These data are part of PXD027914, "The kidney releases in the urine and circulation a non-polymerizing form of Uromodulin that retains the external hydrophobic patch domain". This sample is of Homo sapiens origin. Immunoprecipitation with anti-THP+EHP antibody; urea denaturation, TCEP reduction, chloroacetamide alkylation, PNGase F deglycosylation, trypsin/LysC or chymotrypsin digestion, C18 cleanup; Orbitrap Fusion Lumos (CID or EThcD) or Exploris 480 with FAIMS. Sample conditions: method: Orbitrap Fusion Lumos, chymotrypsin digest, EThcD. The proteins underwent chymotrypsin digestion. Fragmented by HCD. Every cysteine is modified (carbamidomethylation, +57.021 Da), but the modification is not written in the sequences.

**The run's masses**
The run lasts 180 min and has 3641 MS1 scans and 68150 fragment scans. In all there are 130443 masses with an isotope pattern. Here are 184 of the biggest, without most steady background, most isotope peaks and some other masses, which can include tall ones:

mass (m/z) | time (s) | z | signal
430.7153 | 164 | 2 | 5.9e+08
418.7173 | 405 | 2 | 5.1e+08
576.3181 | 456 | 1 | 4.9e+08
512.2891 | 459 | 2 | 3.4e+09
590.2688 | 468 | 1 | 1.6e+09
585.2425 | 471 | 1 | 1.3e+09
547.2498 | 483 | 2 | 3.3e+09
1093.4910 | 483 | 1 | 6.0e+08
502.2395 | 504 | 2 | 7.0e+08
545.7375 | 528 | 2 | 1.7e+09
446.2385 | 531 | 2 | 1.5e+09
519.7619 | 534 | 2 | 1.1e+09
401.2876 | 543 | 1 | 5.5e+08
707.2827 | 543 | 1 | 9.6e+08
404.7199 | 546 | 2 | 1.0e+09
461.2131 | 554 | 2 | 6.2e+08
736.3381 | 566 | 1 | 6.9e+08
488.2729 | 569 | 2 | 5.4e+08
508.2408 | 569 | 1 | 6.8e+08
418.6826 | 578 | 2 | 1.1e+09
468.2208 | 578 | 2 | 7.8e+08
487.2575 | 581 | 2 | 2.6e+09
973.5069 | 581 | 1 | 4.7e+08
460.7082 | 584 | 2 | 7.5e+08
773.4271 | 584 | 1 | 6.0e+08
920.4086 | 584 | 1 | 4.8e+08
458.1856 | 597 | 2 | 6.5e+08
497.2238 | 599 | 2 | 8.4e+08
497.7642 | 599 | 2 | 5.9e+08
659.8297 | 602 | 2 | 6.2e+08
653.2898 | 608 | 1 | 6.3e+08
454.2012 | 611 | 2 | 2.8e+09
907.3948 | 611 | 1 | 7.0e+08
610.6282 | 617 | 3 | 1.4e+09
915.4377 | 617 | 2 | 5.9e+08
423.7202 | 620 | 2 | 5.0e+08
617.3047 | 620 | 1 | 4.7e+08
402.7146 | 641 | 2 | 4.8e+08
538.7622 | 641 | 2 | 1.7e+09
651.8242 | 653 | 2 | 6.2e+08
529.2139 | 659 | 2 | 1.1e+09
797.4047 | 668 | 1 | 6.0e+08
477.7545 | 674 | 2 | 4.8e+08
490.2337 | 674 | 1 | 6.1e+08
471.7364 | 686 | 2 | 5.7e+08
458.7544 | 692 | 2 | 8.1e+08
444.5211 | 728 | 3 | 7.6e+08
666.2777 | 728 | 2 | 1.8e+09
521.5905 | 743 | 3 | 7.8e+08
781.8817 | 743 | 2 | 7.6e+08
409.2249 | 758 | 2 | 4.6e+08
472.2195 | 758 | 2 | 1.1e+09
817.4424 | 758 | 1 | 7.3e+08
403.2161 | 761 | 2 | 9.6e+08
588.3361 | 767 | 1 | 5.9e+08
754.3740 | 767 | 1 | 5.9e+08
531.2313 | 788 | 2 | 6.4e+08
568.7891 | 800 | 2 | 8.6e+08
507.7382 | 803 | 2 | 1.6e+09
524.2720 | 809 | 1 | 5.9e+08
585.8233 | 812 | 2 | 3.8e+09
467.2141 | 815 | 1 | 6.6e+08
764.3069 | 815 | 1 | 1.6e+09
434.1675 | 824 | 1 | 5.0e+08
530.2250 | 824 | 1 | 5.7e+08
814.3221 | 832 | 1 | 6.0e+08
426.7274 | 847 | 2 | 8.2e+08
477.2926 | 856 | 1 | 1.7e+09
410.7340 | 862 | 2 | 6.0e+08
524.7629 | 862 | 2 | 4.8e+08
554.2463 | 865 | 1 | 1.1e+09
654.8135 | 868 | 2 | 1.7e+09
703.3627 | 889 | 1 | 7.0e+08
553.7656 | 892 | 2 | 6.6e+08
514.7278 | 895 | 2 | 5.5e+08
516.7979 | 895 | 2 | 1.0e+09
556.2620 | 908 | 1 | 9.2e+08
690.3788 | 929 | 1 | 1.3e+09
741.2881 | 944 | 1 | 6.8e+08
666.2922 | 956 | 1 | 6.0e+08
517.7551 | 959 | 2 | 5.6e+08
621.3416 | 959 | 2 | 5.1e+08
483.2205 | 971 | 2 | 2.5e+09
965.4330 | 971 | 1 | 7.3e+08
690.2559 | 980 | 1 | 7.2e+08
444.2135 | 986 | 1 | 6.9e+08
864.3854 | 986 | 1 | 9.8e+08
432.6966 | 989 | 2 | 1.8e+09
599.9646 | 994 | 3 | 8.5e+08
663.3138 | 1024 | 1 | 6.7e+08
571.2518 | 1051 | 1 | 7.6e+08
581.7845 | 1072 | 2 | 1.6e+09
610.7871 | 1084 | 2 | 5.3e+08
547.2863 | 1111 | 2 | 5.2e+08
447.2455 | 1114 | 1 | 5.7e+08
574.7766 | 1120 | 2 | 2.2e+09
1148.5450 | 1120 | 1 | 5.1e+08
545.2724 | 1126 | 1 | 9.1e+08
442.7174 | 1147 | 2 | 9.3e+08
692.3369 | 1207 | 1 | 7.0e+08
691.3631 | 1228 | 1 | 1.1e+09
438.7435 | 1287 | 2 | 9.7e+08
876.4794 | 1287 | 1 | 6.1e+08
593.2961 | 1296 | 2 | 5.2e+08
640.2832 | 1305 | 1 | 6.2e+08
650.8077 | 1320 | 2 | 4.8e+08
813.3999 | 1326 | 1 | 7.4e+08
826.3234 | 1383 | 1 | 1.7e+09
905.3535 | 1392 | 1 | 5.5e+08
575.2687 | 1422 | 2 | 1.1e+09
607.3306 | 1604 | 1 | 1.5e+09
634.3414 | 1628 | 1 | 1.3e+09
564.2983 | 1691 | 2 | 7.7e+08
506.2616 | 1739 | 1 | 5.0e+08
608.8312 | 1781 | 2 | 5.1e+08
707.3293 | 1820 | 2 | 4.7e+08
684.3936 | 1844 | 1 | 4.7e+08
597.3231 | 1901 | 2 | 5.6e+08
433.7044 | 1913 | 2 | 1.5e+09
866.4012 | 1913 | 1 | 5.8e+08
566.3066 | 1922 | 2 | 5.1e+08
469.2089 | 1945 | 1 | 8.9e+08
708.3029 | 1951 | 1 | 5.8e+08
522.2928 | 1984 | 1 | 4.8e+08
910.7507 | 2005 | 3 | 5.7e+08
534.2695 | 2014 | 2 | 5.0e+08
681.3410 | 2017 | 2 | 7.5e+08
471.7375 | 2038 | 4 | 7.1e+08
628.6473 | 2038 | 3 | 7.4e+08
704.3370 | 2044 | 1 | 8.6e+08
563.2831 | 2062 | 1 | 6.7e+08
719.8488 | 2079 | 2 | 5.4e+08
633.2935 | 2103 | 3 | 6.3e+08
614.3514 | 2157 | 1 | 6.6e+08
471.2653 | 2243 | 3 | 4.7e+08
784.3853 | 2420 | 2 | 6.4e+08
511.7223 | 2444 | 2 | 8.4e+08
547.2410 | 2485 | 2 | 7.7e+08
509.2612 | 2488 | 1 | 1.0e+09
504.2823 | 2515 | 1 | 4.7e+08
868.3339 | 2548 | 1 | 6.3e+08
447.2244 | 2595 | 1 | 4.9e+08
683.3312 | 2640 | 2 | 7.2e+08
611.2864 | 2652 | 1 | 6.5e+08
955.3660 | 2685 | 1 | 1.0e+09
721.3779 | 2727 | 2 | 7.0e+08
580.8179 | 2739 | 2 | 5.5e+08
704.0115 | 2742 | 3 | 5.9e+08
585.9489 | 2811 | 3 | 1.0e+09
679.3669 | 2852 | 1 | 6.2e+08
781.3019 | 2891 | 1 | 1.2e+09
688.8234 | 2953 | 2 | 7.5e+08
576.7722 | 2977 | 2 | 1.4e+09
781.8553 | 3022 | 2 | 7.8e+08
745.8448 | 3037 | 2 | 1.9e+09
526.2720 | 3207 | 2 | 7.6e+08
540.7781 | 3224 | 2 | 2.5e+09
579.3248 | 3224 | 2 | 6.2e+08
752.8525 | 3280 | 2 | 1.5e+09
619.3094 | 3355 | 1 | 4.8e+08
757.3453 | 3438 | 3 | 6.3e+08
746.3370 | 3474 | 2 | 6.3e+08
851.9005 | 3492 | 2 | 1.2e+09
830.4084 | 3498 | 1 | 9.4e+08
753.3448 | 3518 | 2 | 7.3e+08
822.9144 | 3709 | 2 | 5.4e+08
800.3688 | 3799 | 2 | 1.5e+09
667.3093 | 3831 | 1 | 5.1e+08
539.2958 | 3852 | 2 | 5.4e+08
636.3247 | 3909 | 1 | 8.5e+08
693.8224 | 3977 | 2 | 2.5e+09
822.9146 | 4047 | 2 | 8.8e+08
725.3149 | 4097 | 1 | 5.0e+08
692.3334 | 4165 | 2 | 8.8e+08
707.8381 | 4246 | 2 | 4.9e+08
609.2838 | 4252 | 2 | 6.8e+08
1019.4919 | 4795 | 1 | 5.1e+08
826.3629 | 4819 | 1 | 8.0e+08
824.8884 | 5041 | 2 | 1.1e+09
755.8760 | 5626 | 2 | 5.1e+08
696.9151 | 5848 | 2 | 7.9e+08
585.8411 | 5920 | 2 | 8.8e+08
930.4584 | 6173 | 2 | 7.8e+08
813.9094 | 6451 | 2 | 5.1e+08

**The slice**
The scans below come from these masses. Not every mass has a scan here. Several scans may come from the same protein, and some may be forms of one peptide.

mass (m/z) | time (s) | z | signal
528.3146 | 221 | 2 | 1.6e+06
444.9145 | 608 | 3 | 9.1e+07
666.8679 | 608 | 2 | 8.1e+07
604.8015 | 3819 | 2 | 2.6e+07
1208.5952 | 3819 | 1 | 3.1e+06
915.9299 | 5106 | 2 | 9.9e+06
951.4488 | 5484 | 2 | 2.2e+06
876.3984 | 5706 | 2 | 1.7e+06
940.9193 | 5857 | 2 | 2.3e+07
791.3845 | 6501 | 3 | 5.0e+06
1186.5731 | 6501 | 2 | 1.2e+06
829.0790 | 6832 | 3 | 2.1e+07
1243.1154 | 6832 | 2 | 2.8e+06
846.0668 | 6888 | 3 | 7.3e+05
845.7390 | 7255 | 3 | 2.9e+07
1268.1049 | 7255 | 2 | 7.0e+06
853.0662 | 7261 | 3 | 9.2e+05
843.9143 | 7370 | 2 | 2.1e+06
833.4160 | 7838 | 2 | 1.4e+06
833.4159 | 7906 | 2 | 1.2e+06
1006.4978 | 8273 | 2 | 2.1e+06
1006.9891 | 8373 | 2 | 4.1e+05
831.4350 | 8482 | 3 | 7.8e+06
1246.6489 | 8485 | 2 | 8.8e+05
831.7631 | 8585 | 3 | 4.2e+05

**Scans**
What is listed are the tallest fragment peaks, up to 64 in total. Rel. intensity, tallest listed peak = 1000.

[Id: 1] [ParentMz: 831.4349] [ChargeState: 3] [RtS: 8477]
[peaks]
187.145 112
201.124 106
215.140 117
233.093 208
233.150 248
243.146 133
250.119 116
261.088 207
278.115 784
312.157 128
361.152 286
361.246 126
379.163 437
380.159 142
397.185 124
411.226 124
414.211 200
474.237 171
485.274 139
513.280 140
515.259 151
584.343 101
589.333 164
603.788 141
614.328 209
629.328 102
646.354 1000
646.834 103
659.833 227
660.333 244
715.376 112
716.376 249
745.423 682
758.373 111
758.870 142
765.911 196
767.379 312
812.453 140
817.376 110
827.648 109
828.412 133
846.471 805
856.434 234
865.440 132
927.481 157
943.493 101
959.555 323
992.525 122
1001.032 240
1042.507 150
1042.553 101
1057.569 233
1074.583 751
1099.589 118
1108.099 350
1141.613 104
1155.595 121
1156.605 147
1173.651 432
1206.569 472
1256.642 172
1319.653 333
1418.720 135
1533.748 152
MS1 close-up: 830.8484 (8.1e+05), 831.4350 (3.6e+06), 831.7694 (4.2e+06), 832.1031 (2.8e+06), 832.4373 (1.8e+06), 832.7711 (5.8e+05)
Hits: {"YNTIDDLKDQIVDLTVGNNKTL": "99%"}
Fragment annotation:
201.124	internal-TV
215.140	y2-H2O
233.150	y2
243.146	internal-NK
250.119	a2
261.088	b2-NH3
278.115	b2
361.152	b3-H2O
361.246	y3
379.163	b3
414.211	internal-GNNK
474.237	b4-H2O
485.274	internal-LKDQ
589.333	y5
603.788	b10++
629.328	y6-NH3
646.354	y6
660.333	b11++
745.423	y7
758.373	b13-H2O++
758.870	b13-NH3++
767.379	b13++
817.376	b7-H2O
846.471	y8
865.440	b15-H2O++
943.493	b17-H2O++
959.555	y9
992.525	y18-NH3++
1001.032	y18++
1057.569	y19++
1074.583	y10
1099.589	y20-NH3++
1108.099	y20++
1173.651	y11
1206.569	b10
1319.653	b11
1418.720	b12
1533.748	b13

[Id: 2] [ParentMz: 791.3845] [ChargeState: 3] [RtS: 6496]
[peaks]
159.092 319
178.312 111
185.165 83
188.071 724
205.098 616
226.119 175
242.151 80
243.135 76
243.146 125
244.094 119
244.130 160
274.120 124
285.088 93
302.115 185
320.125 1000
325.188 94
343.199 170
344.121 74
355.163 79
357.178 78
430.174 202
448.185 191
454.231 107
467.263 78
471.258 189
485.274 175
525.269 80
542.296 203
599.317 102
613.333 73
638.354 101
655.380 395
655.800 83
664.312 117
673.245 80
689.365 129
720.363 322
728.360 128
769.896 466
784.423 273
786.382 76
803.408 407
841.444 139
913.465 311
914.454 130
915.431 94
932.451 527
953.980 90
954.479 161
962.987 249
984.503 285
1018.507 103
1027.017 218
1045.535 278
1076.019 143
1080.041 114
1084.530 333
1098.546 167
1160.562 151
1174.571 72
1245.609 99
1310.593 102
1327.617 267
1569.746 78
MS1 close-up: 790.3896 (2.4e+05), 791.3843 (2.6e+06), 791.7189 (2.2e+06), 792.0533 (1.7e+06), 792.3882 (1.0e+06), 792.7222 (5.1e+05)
Hits: {"DKVQALEEANNDLENKIQDW": "99%"}
Fragment annotation:
159.092	immonium W
205.098	y1
226.119	b2-H2O
242.151	internal-IQ
243.135	internal-LE
243.146	internal-NK
244.094	internal-EN
244.130	b2
302.115	y2-H2O
320.125	y2
325.188	b3-H2O
343.199	b3
344.121	internal-NND
357.178	internal-LEN
430.174	y3-H2O
448.185	y3
454.231	b4-NH3
471.258	b4
485.274	internal-LENK
525.269	b5-NH3
542.296	b5
638.354	b6-NH3
655.380	b6
655.800	b12-NH3++
664.312	b12++
689.365	y5
784.423	b7
786.382	y6-NH3
803.408	y6
913.465	b8
915.431	y7-NH3
932.451	y7
953.980	b17-H2O++
954.479	b17-NH3++
962.987	b17++
984.503	b9
1018.507	b18-NH3++
1027.017	b18++
1045.535	y8
1076.019	b19-NH3++
1084.530	b19++
1098.546	b10
1160.562	y9
1310.593	b12-NH3
1327.617	b12
1569.746	b14

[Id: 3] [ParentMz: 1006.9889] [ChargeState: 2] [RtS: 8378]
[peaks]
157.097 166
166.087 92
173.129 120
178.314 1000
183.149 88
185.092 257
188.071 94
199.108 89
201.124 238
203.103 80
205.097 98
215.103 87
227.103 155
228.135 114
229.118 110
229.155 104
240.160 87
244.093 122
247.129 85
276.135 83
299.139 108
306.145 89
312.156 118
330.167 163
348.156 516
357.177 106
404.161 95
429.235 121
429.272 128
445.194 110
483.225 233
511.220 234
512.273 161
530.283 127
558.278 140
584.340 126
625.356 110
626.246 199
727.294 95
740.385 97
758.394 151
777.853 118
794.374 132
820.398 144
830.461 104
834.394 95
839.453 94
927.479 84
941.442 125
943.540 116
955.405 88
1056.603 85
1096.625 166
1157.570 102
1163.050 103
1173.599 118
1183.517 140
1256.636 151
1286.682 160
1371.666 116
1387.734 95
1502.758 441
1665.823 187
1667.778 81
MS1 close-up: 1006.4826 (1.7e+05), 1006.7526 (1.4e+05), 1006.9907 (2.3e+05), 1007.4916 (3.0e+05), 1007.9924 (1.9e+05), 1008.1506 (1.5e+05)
Hits: {"SPYYN[+0.9840]TIDDLKDQIVDL": "99%"}
Fragment annotation:
157.097	a2
185.092	b2
229.118	y2-H2O
247.129	y2
312.156	internal-N[+0.9840]TI-H2O
330.167	internal-N[+0.9840]TI
348.156	b3
357.177	internal-DQI
445.194	internal-N[+0.9840]TID
483.225	a4
511.220	b4
626.246	b5
727.294	b6
777.853	b13++
830.461	y7
834.394	b14++
941.442	b16++
943.540	y8
955.405	b8
1173.599	y10
1183.517	b10
1286.682	y11
1387.734	y12
1502.758	y13
1665.823	y14
1667.778	b14

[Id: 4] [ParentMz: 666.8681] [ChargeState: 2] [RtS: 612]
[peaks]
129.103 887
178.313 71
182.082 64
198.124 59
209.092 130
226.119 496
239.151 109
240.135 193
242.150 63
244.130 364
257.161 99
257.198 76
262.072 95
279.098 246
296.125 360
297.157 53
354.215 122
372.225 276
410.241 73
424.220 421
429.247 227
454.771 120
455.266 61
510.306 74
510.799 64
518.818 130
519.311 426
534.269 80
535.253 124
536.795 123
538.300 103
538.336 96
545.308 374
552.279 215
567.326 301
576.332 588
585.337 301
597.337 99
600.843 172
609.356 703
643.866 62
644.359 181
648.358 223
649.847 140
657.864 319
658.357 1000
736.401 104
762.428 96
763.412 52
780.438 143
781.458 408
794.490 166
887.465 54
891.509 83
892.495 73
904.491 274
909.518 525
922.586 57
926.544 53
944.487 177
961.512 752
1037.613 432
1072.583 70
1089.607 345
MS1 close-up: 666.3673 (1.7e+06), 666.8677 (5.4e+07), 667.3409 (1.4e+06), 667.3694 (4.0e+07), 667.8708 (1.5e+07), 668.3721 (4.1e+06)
Hits: {"DKKGPAAIQKNY": "99%"}
Fragment annotation:
182.082	y1
226.119	b2-H2O
240.135	internal-PAA
242.150	internal-IQ
244.130	b2
257.161	internal-QK
257.198	internal-KK
279.098	y2-NH3
296.125	y2
297.157	internal-GPAA
354.215	b3-H2O
372.225	b3
424.220	y3
429.247	b4
455.266	b9++
510.306	b10-H2O++
510.799	b10-NH3++
519.311	b10++
534.269	y4-H2O
535.253	y4-NH3
536.795	y10-NH3++
545.308	y10++
552.279	y4
567.326	b11-H2O++
576.332	b11++
597.337	b6
600.843	y11-NH3++
609.356	y11++
657.864	precursor-H2O++
658.357	precursor-NH3++
736.401	y6
781.458	b8
887.465	y8-NH3
891.509	b9-H2O
892.495	b9-NH3
904.491	y8
909.518	b9
944.487	y9-NH3
961.512	y9
1037.613	b10
1072.583	y10-NH3
1089.607	y10

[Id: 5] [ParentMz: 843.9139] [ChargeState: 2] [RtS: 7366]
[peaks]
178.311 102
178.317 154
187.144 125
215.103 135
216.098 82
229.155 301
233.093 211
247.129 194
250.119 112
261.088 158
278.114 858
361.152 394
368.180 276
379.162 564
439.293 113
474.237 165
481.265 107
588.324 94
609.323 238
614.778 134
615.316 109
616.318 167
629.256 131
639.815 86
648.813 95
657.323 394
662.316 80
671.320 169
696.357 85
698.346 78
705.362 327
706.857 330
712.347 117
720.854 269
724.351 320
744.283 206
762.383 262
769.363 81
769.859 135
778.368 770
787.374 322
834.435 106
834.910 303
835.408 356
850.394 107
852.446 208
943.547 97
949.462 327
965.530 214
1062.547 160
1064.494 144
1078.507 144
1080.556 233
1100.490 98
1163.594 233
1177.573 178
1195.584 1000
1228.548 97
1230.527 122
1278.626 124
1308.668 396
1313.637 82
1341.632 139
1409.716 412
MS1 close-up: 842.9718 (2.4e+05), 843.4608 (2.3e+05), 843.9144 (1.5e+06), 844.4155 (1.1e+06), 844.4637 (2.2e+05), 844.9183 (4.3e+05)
Hits: unknown

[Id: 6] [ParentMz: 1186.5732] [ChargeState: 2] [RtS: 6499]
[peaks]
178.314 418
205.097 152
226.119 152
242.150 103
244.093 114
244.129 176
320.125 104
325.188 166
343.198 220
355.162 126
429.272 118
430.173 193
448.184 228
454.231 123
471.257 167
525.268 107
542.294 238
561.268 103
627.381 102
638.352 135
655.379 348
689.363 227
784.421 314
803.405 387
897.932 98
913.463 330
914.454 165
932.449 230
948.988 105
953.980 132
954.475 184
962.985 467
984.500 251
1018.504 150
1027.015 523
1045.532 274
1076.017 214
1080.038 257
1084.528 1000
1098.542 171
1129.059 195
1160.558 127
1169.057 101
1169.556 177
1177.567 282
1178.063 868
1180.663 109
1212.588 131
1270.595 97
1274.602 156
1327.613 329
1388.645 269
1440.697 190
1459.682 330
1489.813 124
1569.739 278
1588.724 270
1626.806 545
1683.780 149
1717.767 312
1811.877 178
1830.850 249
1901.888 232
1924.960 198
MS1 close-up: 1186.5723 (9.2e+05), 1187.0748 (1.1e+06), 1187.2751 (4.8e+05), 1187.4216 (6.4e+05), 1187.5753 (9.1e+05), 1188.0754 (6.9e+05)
Same neutral mass as scan 2, at another charge and at about the same time. Shared peaks include that scan's y1, y2, y3, y5, y6, y7, y8 and y9.
Hits: {"DKVQALEEANNDLENKIQDW": "99%"}
Fragment annotation:
205.097	y1
226.119	b2-H2O
242.150	internal-IQ
244.093	internal-EN
244.129	b2
320.125	y2
325.188	b3-H2O
343.198	b3
430.173	y3-H2O
448.184	y3
454.231	b4-NH3
471.257	b4
525.268	b5-NH3
542.294	b5
561.268	y4
627.381	a6
638.352	b6-NH3
655.379	b6
689.363	y5
784.421	b7
803.405	y6
897.932	b16-NH3++
913.463	b8
932.449	y7
953.980	b17-H2O++
954.475	b17-NH3++
962.985	b17++
984.500	b9
1018.504	b18-NH3++
1027.015	b18++
1045.532	y8
1076.017	b19-NH3++
1084.528	b19++
1098.542	b10
1129.059	y19++
1160.558	y9
1177.567	precursor-H2O++
1178.063	precursor-NH3++
1212.588	b11
1274.602	y10
1327.613	b12
1388.645	y11
1440.697	b13
1459.682	y12
1569.739	b14
1588.724	y13
1683.780	b15
1717.767	y14
1811.877	b16
1830.850	y15
1901.888	y16
1924.960	b17

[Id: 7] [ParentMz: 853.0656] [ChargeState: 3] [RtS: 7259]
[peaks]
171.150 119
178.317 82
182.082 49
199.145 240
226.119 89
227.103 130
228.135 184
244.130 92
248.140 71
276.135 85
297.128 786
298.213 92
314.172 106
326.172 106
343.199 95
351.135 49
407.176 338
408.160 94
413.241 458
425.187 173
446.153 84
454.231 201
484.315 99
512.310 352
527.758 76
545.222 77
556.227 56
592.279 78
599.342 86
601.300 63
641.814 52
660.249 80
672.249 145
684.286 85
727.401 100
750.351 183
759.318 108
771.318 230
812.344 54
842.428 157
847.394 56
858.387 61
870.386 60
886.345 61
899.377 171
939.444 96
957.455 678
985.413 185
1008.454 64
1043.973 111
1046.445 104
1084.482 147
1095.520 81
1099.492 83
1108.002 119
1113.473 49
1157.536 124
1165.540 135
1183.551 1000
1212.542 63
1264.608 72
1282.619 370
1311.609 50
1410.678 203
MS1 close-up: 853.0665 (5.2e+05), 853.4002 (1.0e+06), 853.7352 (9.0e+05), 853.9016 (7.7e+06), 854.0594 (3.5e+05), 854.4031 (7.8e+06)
Hits: {"DKVQALEEANNDLENKIQDWY, carrying a sodium ion in place of a proton (+21.982 Da) at an undetermined site": "40%"}
Fragment annotation:
182.082	y1
226.119	b2-H2O
227.103	b2-NH3
244.130	b2
326.172	b3-NH3
343.199	b3
454.231	b4-NH3
847.394	precursor-NH3+++
1008.454	y16++
1043.973	y17++
1095.520	y8
1099.492	y18-NH3++
1108.002	y18++
1157.536	y19++

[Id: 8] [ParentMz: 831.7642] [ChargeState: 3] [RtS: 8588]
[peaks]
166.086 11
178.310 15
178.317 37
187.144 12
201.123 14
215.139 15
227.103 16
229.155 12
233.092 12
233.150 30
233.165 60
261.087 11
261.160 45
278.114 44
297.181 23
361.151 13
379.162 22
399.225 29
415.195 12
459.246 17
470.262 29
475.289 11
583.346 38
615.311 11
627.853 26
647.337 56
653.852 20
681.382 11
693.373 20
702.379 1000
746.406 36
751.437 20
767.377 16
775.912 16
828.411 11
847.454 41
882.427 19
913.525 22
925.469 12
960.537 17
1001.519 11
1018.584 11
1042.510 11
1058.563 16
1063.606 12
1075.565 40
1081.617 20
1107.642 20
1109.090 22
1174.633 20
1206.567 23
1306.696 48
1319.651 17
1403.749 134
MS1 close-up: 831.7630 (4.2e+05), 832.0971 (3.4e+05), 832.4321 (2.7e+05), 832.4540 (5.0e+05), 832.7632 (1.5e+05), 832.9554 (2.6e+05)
Against scan 1, the neutral mass is about 0.99 Da heavier. Shared peaks include scan 1's b2, b3, b10, b11, b13++ and y2. Moved by the same mass: scan 1's y6 to 647.337, y7 to 746.406, y8 to 847.454, y9 to 960.537, y10 to 1075.565.
Hits: {"YNTIDDLKDQIVDLTVGN[+0.9840]NKTL": "85%", "YNTIDDLKDQIVDLTVGNN[+0.9840]KTL": "10%"}
The fragments leave the site open.
Fragment annotation under the best match:
215.139	y2-H2O
233.150	y2
261.087	b2-NH3
278.114	b2
361.151	b3-H2O
379.162	b3
475.289	y4
647.337	y6
746.406	y7
767.377	b13++
847.454	y8
960.537	y9
1001.519	y18++
1075.565	y10
1174.633	y11
1206.567	b10
1319.651	b11

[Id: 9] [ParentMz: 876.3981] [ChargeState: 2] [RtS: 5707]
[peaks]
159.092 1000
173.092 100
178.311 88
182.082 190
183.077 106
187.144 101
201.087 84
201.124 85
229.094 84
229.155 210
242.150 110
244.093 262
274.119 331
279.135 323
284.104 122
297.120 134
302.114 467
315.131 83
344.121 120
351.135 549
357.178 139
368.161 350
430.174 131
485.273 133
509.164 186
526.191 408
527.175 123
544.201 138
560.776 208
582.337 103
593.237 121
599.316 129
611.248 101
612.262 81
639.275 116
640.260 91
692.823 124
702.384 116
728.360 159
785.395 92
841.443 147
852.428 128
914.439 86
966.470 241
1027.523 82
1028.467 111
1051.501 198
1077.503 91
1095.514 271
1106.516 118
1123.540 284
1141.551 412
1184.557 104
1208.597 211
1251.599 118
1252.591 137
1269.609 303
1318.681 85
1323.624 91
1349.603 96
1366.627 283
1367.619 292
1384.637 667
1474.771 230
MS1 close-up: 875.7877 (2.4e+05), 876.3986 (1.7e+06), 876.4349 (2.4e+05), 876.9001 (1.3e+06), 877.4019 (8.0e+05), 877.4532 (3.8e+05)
Hits: {"EANNDLENKIQDWY": "99%"}
Fragment annotation:
159.092	immonium W
173.092	a2
182.082	y1
183.077	b2-H2O
201.087	b2
229.094	internal-NN
242.150	internal-IQ
244.093	internal-EN
274.119	internal-DW-CO
297.120	b3-H2O
302.114	internal-DW
315.131	b3
344.121	internal-NND
357.178	internal-LEN
368.161	y2
430.174	internal-QDW
485.273	internal-LENK
526.191	b5-H2O
527.175	b5-NH3
544.201	b5
593.237	y4-H2O
611.248	y4
639.275	b6-H2O
640.260	b6-NH3
692.823	b12++
852.428	y6
966.470	y7
1028.467	b9
1077.503	y8-H2O
1095.514	y8
1123.540	b10-H2O
1141.551	b10
1208.597	y9
1251.599	b11-H2O
1252.591	b11-NH3
1269.609	b11
1323.624	y10
1366.627	b12-H2O
1367.619	b12-NH3
1384.637	b12

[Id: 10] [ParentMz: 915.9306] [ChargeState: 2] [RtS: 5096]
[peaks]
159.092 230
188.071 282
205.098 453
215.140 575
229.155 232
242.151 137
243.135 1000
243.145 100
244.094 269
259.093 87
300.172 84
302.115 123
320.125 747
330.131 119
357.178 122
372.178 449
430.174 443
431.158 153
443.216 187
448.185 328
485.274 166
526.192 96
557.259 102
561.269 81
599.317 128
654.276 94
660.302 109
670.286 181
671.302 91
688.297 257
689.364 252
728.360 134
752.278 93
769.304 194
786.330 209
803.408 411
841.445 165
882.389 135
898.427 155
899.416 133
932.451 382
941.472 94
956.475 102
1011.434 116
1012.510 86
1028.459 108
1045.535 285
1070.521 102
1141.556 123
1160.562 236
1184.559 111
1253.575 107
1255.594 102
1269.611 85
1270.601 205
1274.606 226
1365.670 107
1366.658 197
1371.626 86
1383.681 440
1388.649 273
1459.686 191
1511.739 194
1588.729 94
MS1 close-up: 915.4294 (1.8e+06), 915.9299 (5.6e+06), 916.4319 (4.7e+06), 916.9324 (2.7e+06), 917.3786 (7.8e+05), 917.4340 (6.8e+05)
Against scan 2, this peptide measures about 541.29 Da lighter. The peaks in common include scan 2's y1, y2, y3, y5, y6, y7, y8 and y9. Moved by the same mass: that scan's b7 to 243.135 (b2 here), b8 to 372.178 (b3 here), b9 to 443.216 (b4 here), b10 to 557.259 (b5 here), b12 to 786.330 (b7 here).
Hits: {"LEEANNDLENKIQDW": "99%"}
Fragment annotation:
159.092	immonium W
205.098	y1
215.140	a2
242.151	internal-IQ
243.135	b2
243.145	internal-NK
244.094	internal-EN
259.093	internal-EE
302.115	y2-H2O
320.125	y2
330.131	internal-EEA
357.178	internal-LEN
372.178	b3
430.174	y3-H2O
431.158	y3-NH3
443.216	b4
448.185	y3
485.274	internal-LENK
557.259	b5
561.269	y4
654.276	b6-NH3
671.302	b6
689.364	y5
769.304	b7-NH3
786.330	b7
803.408	y6
882.389	b8-NH3
899.416	b8
932.451	y7
1011.434	b9-NH3
1028.459	b9
1045.535	y8
1160.562	y9
1253.575	b11-NH3
1270.601	b11
1274.606	y10
1365.670	b12-H2O
1366.658	b12-NH3
1371.626	y11-NH3
1383.681	b12
1388.649	y11
1459.686	y12
1511.739	b13
1588.729	y13

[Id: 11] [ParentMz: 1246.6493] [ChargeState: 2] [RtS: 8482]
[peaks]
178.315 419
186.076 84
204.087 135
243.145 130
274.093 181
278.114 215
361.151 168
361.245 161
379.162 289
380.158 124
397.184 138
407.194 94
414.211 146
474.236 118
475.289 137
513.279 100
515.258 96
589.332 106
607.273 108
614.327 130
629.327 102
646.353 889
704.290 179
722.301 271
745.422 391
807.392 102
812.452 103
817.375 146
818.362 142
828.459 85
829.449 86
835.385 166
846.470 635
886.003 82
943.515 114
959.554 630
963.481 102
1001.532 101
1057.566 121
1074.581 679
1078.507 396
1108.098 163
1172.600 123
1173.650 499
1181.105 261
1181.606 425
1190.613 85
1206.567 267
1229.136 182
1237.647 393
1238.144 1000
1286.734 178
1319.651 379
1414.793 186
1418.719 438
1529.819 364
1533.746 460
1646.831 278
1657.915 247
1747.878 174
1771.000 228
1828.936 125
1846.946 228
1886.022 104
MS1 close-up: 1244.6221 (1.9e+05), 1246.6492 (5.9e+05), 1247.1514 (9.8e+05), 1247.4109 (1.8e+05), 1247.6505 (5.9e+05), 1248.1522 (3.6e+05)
Same neutral mass as scan 1, in a different charge state and at about the same time. Shared peaks include that scan's y6, y7, y8, y9, y10, y11, y19++ and y20++.
Hits: {"YNTIDDLKDQIVDLTVGNNKTL": "99%"}
Fragment annotation:
243.145	internal-NK
278.114	b2
361.151	b3-H2O
361.245	y3
379.162	b3
414.211	internal-GNNK
474.236	b4-H2O
475.289	y4
589.332	y5
607.273	b5
629.327	y6-NH3
646.353	y6
704.290	b6-H2O
722.301	b6
745.422	y7
807.392	a7
817.375	b7-H2O
818.362	b7-NH3
828.459	y8-H2O
835.385	b7
846.470	y8
886.003	y16++
943.515	y17++
959.554	y9
963.481	b8
1057.566	y19++
1074.581	y10
1078.507	b9
1108.098	y20++
1172.600	b21-NH3++
1173.650	y11
1181.105	b21++
1181.606	b21++ 13C
1206.567	b10
1237.647	precursor-H2O++
1238.144	precursor-NH3++
1286.734	y12
1319.651	b11
1414.793	y13
1418.719	b12
1529.819	y14
1533.746	b13
1646.831	b14
1657.915	y15
1747.878	b15
1771.000	y16
1828.936	b16-H2O
1846.946	b16
1886.022	y17

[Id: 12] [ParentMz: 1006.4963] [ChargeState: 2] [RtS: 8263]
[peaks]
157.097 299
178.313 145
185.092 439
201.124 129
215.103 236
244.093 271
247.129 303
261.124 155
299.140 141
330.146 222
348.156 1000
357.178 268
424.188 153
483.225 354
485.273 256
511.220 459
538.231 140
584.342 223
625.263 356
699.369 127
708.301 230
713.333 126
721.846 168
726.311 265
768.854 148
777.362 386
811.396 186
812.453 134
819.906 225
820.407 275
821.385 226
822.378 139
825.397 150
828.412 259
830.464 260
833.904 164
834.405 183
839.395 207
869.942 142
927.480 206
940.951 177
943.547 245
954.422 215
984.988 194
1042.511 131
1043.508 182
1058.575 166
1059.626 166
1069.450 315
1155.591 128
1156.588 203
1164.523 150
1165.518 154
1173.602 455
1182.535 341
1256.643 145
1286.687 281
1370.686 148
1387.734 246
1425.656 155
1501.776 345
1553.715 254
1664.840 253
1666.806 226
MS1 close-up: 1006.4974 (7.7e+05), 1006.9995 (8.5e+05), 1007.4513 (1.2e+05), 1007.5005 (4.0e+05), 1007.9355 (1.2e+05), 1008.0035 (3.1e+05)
Compared with scan 3, the neutral mass is about 0.99 Da lighter. The peaks in common include that scan's b3, b4, y2, y7, y8, y10, y11 and y12. Shifted by that mass, divided by the ion's charge: scan 3's b5 to 625.263, b6 to 726.311, b8 to 954.422, b10 to 1182.535, b13++ to 777.362.
Hits: {"SPYYNTIDDLKDQIVDL": "98%"}
Fragment annotation:
157.097	a2
185.092	b2
215.103	internal-VD
244.093	internal-DQ
247.129	y2
261.124	internal-PY
330.146	b3-H2O
348.156	b3
357.178	internal-DQI
424.188	internal-PYY
483.225	a4
485.273	internal-LKDQ
511.220	b4
538.231	internal-PYYN
625.263	b5
708.301	b6-H2O
713.333	b12++
726.311	b6
768.854	b13-NH3++
777.362	b13++
811.396	a7
812.453	y7-H2O
821.385	b7-H2O
825.397	b14-NH3++
830.464	y7
833.904	b14++
834.405	b14++ 13C
839.395	b7
940.951	b16++
943.547	y8
954.422	b8
1058.575	y9
1069.450	b9
1155.591	y10-H2O
1164.523	b10-H2O
1165.518	b10-H2O 13C
1173.602	y10
1182.535	b10
1286.687	y11
1387.734	y12
1425.656	b12
1501.776	y13
1553.715	b13
1664.840	y14
1666.806	b14

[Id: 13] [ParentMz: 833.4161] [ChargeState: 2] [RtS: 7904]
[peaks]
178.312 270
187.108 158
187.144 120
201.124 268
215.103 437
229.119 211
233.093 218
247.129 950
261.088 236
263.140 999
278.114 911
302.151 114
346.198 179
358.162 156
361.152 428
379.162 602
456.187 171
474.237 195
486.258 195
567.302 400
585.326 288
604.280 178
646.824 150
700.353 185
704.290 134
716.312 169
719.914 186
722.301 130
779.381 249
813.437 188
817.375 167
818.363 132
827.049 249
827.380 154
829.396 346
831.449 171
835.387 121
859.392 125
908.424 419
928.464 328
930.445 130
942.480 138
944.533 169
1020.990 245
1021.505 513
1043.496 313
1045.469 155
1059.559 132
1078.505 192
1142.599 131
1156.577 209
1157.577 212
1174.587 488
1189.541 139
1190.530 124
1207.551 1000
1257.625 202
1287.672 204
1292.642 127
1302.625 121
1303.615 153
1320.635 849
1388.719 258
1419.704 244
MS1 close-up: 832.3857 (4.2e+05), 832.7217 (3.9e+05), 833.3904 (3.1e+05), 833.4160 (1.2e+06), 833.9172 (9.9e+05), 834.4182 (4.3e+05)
Against scan 3, the neutral mass is about 347.15 Da lighter. Shared peaks include that scan's y2. Moved by the same mass, divided by the ion's charge: scan 3's b13++ to 604.280 (b10++ here), b14 to 1320.635 (b11 here).
Hits: {"YNTIDDLKDQ[+0.9840]IVDL": "99%"}
Fragment annotation:
187.108	internal-VD-CO
215.103	internal-VD
229.119	y2-H2O
247.129	y2
261.088	b2-NH3
278.114	b2
346.198	y3
358.162	internal-DQ[+0.9840]I
361.152	b3-H2O
379.162	b3
474.237	b4-H2O
486.258	internal-LKDQ[+0.9840]
604.280	b10++
704.290	b6-H2O
722.301	b6
813.437	y7-H2O
817.375	b7-H2O
818.363	b7-NH3
831.449	y7
835.387	b7
944.533	y8
1059.559	y9
1078.505	b9
1156.577	y10-H2O
1157.577	y10-H2O 13C
1174.587	y10
1189.541	b10-H2O
1190.530	b10-NH3
1207.551	b10
1287.672	y11
1292.642	a11
1302.625	b11-H2O
1303.615	b11-NH3
1320.635	b11
1388.719	y12
1419.704	b12

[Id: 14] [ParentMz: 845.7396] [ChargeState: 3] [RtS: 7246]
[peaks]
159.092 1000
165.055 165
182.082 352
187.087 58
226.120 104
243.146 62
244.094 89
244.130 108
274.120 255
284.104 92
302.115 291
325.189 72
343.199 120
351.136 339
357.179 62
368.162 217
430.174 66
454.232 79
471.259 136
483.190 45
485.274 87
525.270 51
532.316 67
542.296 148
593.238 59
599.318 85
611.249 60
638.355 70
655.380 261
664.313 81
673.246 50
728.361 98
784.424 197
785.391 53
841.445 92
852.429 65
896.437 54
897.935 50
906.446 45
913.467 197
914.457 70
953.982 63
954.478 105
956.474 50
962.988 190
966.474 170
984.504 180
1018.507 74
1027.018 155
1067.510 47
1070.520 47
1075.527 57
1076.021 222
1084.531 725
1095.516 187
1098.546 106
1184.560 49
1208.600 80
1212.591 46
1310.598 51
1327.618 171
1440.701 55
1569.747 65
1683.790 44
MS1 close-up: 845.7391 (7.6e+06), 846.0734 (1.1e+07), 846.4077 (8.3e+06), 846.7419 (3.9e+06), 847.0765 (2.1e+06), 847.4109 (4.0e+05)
Compared with scan 6, the neutral mass is about 163.07 Da heavier. The peaks in common include scan 6's b11, b12, b13, b14, b15, b17++, b18++ and b19++. Shifted by that mass: that scan's y1 to 368.162 (y2 here), y2 to 483.190 (y3 here), y3 to 611.249 (y4 here), y5 to 852.429 (y6 here), y6 to 966.474 (y7 here).
Hits: {"DKVQALEEANNDLENKIQDWY": "99%"}
Fragment annotation:
159.092	immonium W
182.082	y1
226.120	b2-H2O
243.146	internal-NK
244.094	internal-EN
244.130	b2
274.120	internal-DW-CO
302.115	internal-DW
325.189	b3-H2O
343.199	b3
357.179	internal-LEN
368.162	y2
430.174	internal-QDW
454.232	b4-NH3
471.259	b4
483.190	y3
485.274	internal-LENK
525.270	b5-NH3
542.296	b5
593.238	y4-H2O
611.249	y4
638.355	b6-NH3
655.380	b6
664.313	b12++
784.424	b7
852.429	y6
896.437	b8-NH3
897.935	b16-NH3++
906.446	b16++
913.467	b8
953.982	b17-H2O++
954.478	b17-NH3++
962.988	b17++
966.474	y7
984.504	b9
1018.507	b18-NH3++
1027.018	b18++
1075.527	b19-H2O++
1076.021	b19-NH3++
1084.531	b19++
1095.516	y8
1098.546	b10
1208.600	y9
1212.591	b11
1310.598	b12-NH3
1327.618	b12
1440.701	b13
1569.747	b14
1683.790	b15

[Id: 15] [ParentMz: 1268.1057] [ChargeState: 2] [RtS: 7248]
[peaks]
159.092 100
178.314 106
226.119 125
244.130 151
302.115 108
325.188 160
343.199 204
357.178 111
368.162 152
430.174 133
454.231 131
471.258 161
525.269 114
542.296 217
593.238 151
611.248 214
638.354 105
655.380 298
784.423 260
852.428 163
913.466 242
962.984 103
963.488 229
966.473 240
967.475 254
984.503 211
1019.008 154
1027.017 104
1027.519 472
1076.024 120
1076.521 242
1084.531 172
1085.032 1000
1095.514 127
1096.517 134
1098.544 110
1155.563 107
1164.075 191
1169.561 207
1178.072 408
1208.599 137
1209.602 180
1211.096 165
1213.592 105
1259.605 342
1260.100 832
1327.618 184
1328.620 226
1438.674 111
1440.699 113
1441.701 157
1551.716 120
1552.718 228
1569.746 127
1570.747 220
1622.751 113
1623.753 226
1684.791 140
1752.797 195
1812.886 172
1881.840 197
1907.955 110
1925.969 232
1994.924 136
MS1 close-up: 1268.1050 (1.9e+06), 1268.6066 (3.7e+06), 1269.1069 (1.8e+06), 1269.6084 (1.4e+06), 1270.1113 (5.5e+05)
Same neutral mass as scan 14, at another charge and at about the same time. Shared peaks include that scan's b18++, b19++, y2, y4, y6, y7, y8 and y9.
Hits: {"DKVQALEEANNDLENKIQDWY": "99%"}
Fragment annotation:
159.092	immonium W
226.119	b2-H2O
244.130	b2
302.115	internal-DW
325.188	b3-H2O
343.199	b3
357.178	internal-LEN
368.162	y2
430.174	internal-QDW
454.231	b4-NH3
471.258	b4
525.269	b5-NH3
542.296	b5
593.238	y4-H2O
611.248	y4
638.354	b6-NH3
655.380	b6
784.423	b7
852.428	y6
913.466	b8
962.984	b17++
963.488	b17++ 13C
966.473	y7
967.475	b9-NH3
984.503	b9
1027.017	b18++
1076.024	b19-NH3++
1076.521	b19-NH3++ 13C
1084.531	b19++
1095.514	y8
1096.517	y8 13C
1098.544	b10
1208.599	y9
1209.602	y9 13C
1259.605	precursor-NH3++
1260.100	precursor-NH3++ 13C
1327.618	b12
1328.620	b12 13C
1440.699	b13
1441.701	b13 13C
1551.716	y12
1552.718	b14-NH3
1569.746	b14
1570.747	b14 13C
1622.751	y13
1907.955	b17-NH3

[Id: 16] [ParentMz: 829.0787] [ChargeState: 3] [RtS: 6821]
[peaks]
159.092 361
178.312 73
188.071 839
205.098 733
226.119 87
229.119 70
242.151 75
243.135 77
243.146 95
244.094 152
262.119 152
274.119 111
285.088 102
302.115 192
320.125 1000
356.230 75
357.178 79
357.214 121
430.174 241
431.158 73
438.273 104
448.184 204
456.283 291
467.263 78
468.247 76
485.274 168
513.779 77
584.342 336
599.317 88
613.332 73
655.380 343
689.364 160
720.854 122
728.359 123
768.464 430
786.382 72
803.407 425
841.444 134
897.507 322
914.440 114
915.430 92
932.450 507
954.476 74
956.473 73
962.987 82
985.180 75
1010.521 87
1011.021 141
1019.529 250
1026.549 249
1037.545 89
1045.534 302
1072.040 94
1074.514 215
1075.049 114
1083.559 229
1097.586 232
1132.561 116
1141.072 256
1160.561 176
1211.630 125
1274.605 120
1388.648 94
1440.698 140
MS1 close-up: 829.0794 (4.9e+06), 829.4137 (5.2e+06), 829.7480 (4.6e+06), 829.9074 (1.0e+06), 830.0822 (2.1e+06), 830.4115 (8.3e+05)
Against scan 6, this peptide measures about 113.08 Da heavier. Recurring here: scan 6's y3, y5, y6, y7, y8, y9, y10 and y11. Shifted by that mass: that scan's b2 to 357.214 (b3 here), b3 to 456.283 (b4 here), b4 to 584.342 (b5 here), b5 to 655.380 (b6 here), b6 to 768.464 (b7 here).
Hits: {"LDKVQALEEANNDLENKIQDW": "99%"}
Fragment annotation:
159.092	immonium W
205.098	y1
229.119	b2
242.151	internal-IQ
243.135	internal-LE
243.146	internal-NK
244.094	internal-EN
302.115	y2-H2O
320.125	y2
356.230	internal-KVQ
357.178	internal-LEN
357.214	b3
430.174	y3-H2O
431.158	y3-NH3
438.273	b4-H2O
448.184	y3
456.283	b4
485.274	internal-LENK
513.779	b9++
584.342	b5
655.380	b6
689.364	y5
720.854	b13++
768.464	b7
786.382	y6-NH3
803.407	y6
897.507	b8
914.440	y7-H2O
915.430	y7-NH3
932.450	y7
954.476	b17-NH3++
962.987	b17++
1010.521	b18-H2O++
1011.021	b18-NH3++
1019.529	b18++
1026.549	b9
1045.534	y8
1075.049	b19-NH3++
1083.559	b19++
1097.586	b10
1132.561	b20-NH3++
1141.072	b20++
1160.561	y9
1211.630	b11
1274.605	y10
1388.648	y11
1440.698	b13

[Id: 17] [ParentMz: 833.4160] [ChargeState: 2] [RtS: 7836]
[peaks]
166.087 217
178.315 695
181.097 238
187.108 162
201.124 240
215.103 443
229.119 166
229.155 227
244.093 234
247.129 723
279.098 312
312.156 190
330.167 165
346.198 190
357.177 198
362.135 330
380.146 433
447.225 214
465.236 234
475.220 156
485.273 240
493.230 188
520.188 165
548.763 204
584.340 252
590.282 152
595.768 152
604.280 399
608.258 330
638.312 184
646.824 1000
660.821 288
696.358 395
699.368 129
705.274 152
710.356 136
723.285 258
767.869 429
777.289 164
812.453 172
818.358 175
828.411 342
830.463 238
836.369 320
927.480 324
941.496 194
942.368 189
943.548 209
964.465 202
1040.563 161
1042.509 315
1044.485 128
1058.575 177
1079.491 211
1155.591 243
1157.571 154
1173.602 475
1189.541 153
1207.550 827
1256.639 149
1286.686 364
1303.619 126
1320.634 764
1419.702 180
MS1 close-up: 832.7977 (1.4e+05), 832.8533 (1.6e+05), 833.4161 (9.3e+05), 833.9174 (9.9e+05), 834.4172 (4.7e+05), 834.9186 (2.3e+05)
The same precursor as scan 13. A modification may sit on another residue here, which would move the fragments between the two sites. Shared peaks include scan 13's b10, b10++, b11, b12, y2 and y3.
Hits: {"YN[+0.9840]TIDDLKDQIVDL": "95%"}
Fragment annotation:
187.108	internal-VD-CO
215.103	internal-VD
229.119	y2-H2O
244.093	internal-DQ
247.129	y2
279.098	b2
312.156	internal-N[+0.9840]TI-H2O
330.167	internal-N[+0.9840]TI
346.198	y3
357.177	internal-DQI
362.135	b3-H2O
380.146	b3
465.236	a4
475.220	b4-H2O
485.273	internal-LKDQ
493.230	b4
595.768	b10-NH3++
604.280	b10++
608.258	b5
660.821	b11++
705.274	b6-H2O
710.356	b12++
723.285	b6
767.869	b13++
812.453	y7-H2O
818.358	b7-H2O
830.463	y7
836.369	b7
943.548	y8
964.465	b8
1040.563	y9-H2O
1058.575	y9
1079.491	b9
1155.591	y10-H2O
1173.602	y10
1189.541	b10-H2O
1207.550	b10
1286.686	y11
1303.619	b11-NH3
1320.634	b11
1419.702	b12

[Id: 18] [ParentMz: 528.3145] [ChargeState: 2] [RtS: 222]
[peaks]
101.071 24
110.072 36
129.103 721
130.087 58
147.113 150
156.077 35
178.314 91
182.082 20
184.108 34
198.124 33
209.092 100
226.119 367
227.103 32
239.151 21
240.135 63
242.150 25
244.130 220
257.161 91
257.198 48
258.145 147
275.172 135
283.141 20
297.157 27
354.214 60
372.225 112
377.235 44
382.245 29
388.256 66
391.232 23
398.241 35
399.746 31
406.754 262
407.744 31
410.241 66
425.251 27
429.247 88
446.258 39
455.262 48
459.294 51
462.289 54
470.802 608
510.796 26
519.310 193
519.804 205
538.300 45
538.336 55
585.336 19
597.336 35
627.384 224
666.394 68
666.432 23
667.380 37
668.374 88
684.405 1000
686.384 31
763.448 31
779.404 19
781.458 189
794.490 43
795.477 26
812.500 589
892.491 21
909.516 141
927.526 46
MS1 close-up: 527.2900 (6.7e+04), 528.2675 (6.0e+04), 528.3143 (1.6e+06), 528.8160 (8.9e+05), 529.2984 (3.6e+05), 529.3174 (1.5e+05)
Against scan 4, this peptide measures about 277.11 Da lighter. Shared peaks include that scan's b2, b3, b4, b6, b8, b9 and b9++. Shifted by that mass: that scan's y3 to 147.113 (y1 here), y4 to 275.172 (y2 here), y6 to 459.294 (y4 here), y8 to 627.384 (y6 here), y9 to 684.405 (y7 here).
Hits: {"DKKGPAAIQK": "99%"}
Fragment annotation:
101.071	immonium Q
129.103	y1-H2O
130.087	y1-NH3
147.113	y1
226.119	b2-H2O
227.103	b2-NH3
240.135	internal-PAA
242.150	internal-IQ
244.130	b2
257.161	y2-H2O
257.198	internal-KK
258.145	y2-NH3
275.172	y2
297.157	internal-GPAA
354.214	b3-H2O
372.225	b3
388.256	y3
391.232	b8++
398.241	y8-NH3++
406.754	y8++
429.247	b4
446.258	b9-H2O++
455.262	b9++
459.294	y4
462.289	y9-NH3++
470.802	y9++
519.310	precursor-H2O++
519.804	precursor-NH3++
597.336	b6
627.384	y6
667.380	y7-NH3
668.374	b7
684.405	y7
763.448	b8-H2O
781.458	b8
795.477	y8-NH3
812.500	y8
892.491	b9-NH3
909.516	b9

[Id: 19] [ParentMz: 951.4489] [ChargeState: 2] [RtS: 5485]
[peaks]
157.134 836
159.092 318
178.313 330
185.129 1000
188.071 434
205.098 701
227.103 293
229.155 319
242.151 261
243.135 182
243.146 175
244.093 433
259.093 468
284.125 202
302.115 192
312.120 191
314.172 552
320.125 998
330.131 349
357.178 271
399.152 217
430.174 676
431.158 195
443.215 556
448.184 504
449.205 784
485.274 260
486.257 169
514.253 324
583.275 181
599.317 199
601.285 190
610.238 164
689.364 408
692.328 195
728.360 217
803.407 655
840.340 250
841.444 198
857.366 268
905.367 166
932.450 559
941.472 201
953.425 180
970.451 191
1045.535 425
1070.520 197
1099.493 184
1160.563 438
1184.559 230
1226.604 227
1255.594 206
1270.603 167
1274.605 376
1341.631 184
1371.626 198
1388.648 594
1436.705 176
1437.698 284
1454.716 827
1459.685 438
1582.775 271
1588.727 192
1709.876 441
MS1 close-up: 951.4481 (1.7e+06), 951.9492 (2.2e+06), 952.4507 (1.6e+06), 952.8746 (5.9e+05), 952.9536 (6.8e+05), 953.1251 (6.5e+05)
Compared with scan 10, the neutral mass is about 71.04 Da heavier. Recurring here: that scan's y6, y7, y8, y9, y10, y11, y12 and y13. Moved by the same mass: scan 10's b2 to 314.172 (b3 here), b3 to 443.215 (b4 here), b4 to 514.253 (b5 here), b7 to 857.366 (b8 here), b8 to 970.451 (b9 here).
Hits: {"ALEEANNDLENKIQDW": "99%"}
Fragment annotation:
157.134	a2
159.092	immonium W
185.129	b2
205.098	y1
242.151	internal-IQ
243.135	internal-LE
243.146	internal-NK
244.093	internal-EN
259.093	internal-EE
302.115	y2-H2O
312.120	internal-EEA-H2O
314.172	b3
320.125	y2
330.131	internal-EEA
357.178	internal-LEN
430.174	y3-H2O
431.158	y3-NH3
443.215	b4
448.184	y3
485.274	internal-LENK
486.257	a5
514.253	b5
689.364	y5
803.407	y6
840.340	b8-NH3
857.366	b8
932.450	y7
953.425	b9-NH3
970.451	b9
1045.535	y8
1099.493	b10
1160.563	y9
1274.605	y10
1341.631	b12
1371.626	y11-NH3
1388.648	y11
1436.705	b13-H2O
1437.698	b13-NH3
1454.716	b13
1459.685	y12
1582.775	b14
1588.727	y13

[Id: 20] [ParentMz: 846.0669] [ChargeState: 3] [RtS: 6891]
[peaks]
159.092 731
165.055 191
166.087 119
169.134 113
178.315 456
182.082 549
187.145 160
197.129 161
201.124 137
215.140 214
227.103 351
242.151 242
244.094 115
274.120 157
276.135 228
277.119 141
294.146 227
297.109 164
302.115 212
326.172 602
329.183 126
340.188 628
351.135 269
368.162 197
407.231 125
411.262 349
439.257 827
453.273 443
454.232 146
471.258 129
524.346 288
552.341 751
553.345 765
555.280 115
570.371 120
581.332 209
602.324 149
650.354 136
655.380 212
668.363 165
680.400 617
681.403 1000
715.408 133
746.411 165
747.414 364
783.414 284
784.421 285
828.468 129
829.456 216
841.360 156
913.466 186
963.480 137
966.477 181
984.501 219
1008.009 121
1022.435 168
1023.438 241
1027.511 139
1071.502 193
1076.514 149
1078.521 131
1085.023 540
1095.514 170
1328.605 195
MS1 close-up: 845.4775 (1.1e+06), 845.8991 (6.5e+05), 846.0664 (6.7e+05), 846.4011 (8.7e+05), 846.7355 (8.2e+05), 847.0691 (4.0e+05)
Compared with scan 14, this peptide measures about 0.98 Da heavier. The peaks in common include scan 14's b6, b7, b8, b9, y1, y2, y7 and y8. Shifted by that mass, divided by the ion's charge: scan 14's b12 to 1328.605, b17++ to 963.480, b18++ to 1027.511, b19++ to 1085.023.
Hits: {"DKVQALEEANN[+0.9840]DLENKIQDWY": "60%", "DKVQALEEAN[+0.9840]NDLENKIQDWY": "40%"}
The fragments leave the site open.
Fragment annotation under the best match:
159.092	immonium W
182.082	y1
227.103	b2-NH3
326.172	b3-NH3
368.162	y2
454.232	b4-NH3
471.258	b4
655.380	b6
784.421	b7
913.466	b8
963.480	b17++
966.477	y7
984.501	b9
1027.511	b18++
1076.514	b19-NH3++
1085.023	b19++
1095.514	y8
1328.605	b12

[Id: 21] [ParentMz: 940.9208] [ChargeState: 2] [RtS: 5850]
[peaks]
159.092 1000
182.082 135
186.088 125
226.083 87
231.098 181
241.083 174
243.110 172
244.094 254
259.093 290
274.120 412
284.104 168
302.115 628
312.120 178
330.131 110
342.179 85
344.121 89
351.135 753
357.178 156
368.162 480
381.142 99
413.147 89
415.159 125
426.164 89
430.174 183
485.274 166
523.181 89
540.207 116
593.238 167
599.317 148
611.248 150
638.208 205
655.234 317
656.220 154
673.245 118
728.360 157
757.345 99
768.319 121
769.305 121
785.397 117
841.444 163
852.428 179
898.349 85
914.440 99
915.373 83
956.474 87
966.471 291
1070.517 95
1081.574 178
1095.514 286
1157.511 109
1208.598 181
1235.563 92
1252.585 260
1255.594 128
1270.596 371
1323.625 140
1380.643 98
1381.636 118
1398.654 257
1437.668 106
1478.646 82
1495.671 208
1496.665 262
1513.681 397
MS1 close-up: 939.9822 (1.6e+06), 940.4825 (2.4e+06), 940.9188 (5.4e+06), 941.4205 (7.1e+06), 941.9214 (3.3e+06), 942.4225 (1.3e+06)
Compared with scan 9, this peptide measures about 129.05 Da heavier. Shared peaks include scan 9's y1, y2, y4, y6, y7, y8, y9 and y10. Shifted by that mass: that scan's b2 to 330.131 (b3 here), b5 to 673.245 (b6 here), b9 to 1157.511 (b10 here), b10 to 1270.596 (b11 here), b11 to 1398.654 (b12 here).
Hits: {"EEANNDLENKIQDWY": "99%"}
Fragment annotation:
159.092	immonium W
182.082	y1
186.088	internal-AN
226.083	internal-EN-H2O
231.098	a2
241.083	b2-H2O
244.094	internal-EN
259.093	b2
274.120	internal-DW-CO
302.115	internal-DW
312.120	b3-H2O
330.131	b3
344.121	internal-NND
357.178	internal-LEN
368.162	y2
415.159	internal-ANND
426.164	b4-H2O
430.174	internal-QDW
485.274	internal-LENK
540.207	b5-H2O
593.238	y4-H2O
611.248	y4
655.234	b6-H2O
656.220	b6-NH3
673.245	b6
757.345	b13++
768.319	b7-H2O
769.305	b7-NH3
852.428	y6
898.349	b8-NH3
915.373	b8
966.471	y7
1095.514	y8
1157.511	b10
1208.598	y9
1252.585	b11-H2O
1270.596	b11
1323.625	y10
1380.643	b12-H2O
1381.636	b12-NH3
1398.654	b12
1437.668	y11
1495.671	b13-H2O
1496.665	b13-NH3
1513.681	b13

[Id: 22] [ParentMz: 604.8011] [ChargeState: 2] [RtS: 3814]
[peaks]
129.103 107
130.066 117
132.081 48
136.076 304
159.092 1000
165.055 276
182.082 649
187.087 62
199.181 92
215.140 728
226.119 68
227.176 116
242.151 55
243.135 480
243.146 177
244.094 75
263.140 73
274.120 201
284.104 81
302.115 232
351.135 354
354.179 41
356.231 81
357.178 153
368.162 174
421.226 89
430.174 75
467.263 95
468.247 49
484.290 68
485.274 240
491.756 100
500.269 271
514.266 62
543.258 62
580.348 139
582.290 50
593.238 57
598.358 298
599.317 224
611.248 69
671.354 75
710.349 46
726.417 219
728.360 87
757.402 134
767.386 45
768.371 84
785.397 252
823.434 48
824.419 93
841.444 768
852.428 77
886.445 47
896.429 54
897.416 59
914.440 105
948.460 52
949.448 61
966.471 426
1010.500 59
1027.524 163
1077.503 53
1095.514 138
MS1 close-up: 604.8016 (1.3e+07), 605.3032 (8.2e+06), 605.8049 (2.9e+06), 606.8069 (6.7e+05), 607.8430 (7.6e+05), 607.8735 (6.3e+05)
Against scan 9, the neutral mass is about 543.19 Da lighter. Recurring here: scan 9's y1, y2, y4, y6, y7 and y8. Moved by the same mass, divided by the ion's charge: that scan's b9 to 485.274 (b4 here), b10 to 598.358 (b5 here), b11 to 726.417 (b6 here), b12 to 841.444 (b7 here), b12++ to 421.226 (b7++ here).
Hits: {"LENKIQDWY": "99%"}
Fragment annotation:
136.076	immonium Y
159.092	immonium W
182.082	y1
215.140	a2
242.151	internal-IQ
243.135	b2
243.146	internal-NK
244.094	internal-EN
274.120	internal-DW-CO
302.115	internal-DW
356.231	internal-NKI
357.178	b3
368.162	y2
421.226	b7++
430.174	internal-QDW
467.263	b4-H2O
468.247	b4-NH3
484.290	internal-NKIQ
485.274	b4
514.266	b8++
543.258	internal-IQDW
580.348	b5-H2O
593.238	y4-H2O
598.358	b5
611.248	y4
726.417	b6
823.434	b7-H2O
824.419	b7-NH3
841.444	b7
852.428	y6
948.460	y7-H2O
949.448	y7-NH3
966.471	y7
1010.500	b8-NH3
1027.524	b8
1077.503	y8-H2O
1095.514	y8

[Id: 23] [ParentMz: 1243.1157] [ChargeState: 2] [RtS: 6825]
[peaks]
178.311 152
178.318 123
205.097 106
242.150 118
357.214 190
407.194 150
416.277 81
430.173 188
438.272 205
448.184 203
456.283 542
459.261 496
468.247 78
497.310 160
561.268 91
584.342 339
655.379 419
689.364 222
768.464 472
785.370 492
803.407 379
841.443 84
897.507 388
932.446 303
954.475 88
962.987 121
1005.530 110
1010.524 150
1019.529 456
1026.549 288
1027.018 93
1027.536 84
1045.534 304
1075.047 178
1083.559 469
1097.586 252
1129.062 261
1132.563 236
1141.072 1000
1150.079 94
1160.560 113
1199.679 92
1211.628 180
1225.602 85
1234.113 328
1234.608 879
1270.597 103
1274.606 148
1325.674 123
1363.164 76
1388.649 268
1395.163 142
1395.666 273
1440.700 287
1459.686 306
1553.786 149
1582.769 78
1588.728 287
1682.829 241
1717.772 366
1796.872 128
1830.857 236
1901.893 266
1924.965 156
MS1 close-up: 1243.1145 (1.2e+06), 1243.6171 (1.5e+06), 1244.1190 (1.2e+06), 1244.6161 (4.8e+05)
The same neutral mass as scan 16, at another charge and at about the same time. Shared peaks include that scan's y3, y5, y6, y7, y8, y9, y10 and y11.
Hits: {"LDKVQALEEANNDLENKIQDW": "99%"}
Fragment annotation:
205.097	y1
242.150	internal-IQ
357.214	b3
430.173	y3-H2O
438.272	b4-H2O
448.184	y3
456.283	b4
561.268	y4
584.342	b5
655.379	b6
689.364	y5
768.464	b7
803.407	y6
897.507	b8
932.446	y7
954.475	b17-NH3++
962.987	b17++
1010.524	b18-H2O++
1019.529	b18++
1026.549	b9
1045.534	y8
1075.047	b19-NH3++
1083.559	b19++
1097.586	b10
1129.062	y19++
1132.563	b20-NH3++
1141.072	b20++
1160.560	y9
1211.628	b11
1234.113	precursor-H2O++
1234.608	precursor-NH3++
1274.606	y10
1325.674	b12
1388.649	y11
1440.700	b13
1459.686	y12
1553.786	b14
1588.728	y13
1682.829	b15
1717.772	y14
1796.872	b16
1830.857	y15
1901.893	y16
1924.965	b17

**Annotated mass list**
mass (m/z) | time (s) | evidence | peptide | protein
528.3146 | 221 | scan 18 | DKKGPAAIQK | KRT9 (or a close relative), a contaminant
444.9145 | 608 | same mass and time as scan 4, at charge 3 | DKKGPAAIQKNY | KRT9 (or a close relative), a contaminant
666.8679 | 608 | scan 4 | DKKGPAAIQKNY | KRT9 (or a close relative), a contaminant
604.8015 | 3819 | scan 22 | LENKIQDWY | KRT9 (or a close relative), a contaminant
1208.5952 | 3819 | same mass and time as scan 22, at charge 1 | LENKIQDWY | KRT9 (or a close relative), a contaminant
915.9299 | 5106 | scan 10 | LEEANNDLENKIQDW | KRT9 (or a close relative), a contaminant
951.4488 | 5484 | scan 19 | ALEEANNDLENKIQDW | KRT9 (or a close relative), a contaminant
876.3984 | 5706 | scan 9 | EANNDLENKIQDWY | KRT9 (or a close relative), a contaminant
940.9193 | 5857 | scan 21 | EEANNDLENKIQDWY | KRT9 (or a close relative), a contaminant
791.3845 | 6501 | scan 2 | DKVQALEEANNDLENKIQDW | KRT9 (or a close relative), a contaminant
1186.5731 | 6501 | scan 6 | DKVQALEEANNDLENKIQDW | KRT9 (or a close relative), a contaminant
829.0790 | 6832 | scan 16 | LDKVQALEEANNDLENKIQDW | KRT9 (or a close relative), a contaminant
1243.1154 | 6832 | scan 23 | LDKVQALEEANNDLENKIQDW | KRT9 (or a close relative), a contaminant
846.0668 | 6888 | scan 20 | DKVQALEEANN[+0.9840]DLENKIQDWY (site uncertain) | KRT9 (or a close relative), a contaminant
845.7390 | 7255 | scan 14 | DKVQALEEANNDLENKIQDWY | KRT9 (or a close relative), a contaminant
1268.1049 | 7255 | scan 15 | DKVQALEEANNDLENKIQDWY | KRT9 (or a close relative), a contaminant
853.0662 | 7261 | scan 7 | DKVQALEEANNDLENKIQDWY, carrying a sodium ion in place of a proton (+21.982 Da) at an undetermined site (only a guess) | KRT9 (or a close relative), a contaminant, if the peptide is right
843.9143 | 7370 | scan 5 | not assigned | -
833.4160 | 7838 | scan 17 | YN[+0.9840]TIDDLKDQIVDL | KRT9 (or a close relative), a contaminant
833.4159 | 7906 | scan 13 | YNTIDDLKDQ[+0.9840]IVDL | KRT9 (or a close relative), a contaminant
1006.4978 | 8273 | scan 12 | SPYYNTIDDLKDQIVDL | KRT9 (or a close relative), a contaminant
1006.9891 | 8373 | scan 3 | SPYYN[+0.9840]TIDDLKDQIVDL | KRT9 (or a close relative), a contaminant
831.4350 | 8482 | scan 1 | YNTIDDLKDQIVDLTVGNNKTL | KRT9 (or a close relative), a contaminant
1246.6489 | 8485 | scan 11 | YNTIDDLKDQIVDLTVGNNKTL | KRT9 (or a close relative), a contaminant
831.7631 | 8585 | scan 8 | YNTIDDLKDQIVDLTVGN[+0.9840]NKTL (site uncertain) | KRT9 (or a close relative), a contaminant

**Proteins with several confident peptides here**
- Scans 1, 2, 3, 4, 6, 8, 9, 10, 11, 12, 13, 14, 15, 16, 17, 18, 19, 20, 21, 22 and 23: 13 peptides of Keratin, type I cytoskeletal 9 (KRT9, P35527), a common contaminant. These scans cover residues 168-226 of its 623 residues. Scan 7 may belong here too.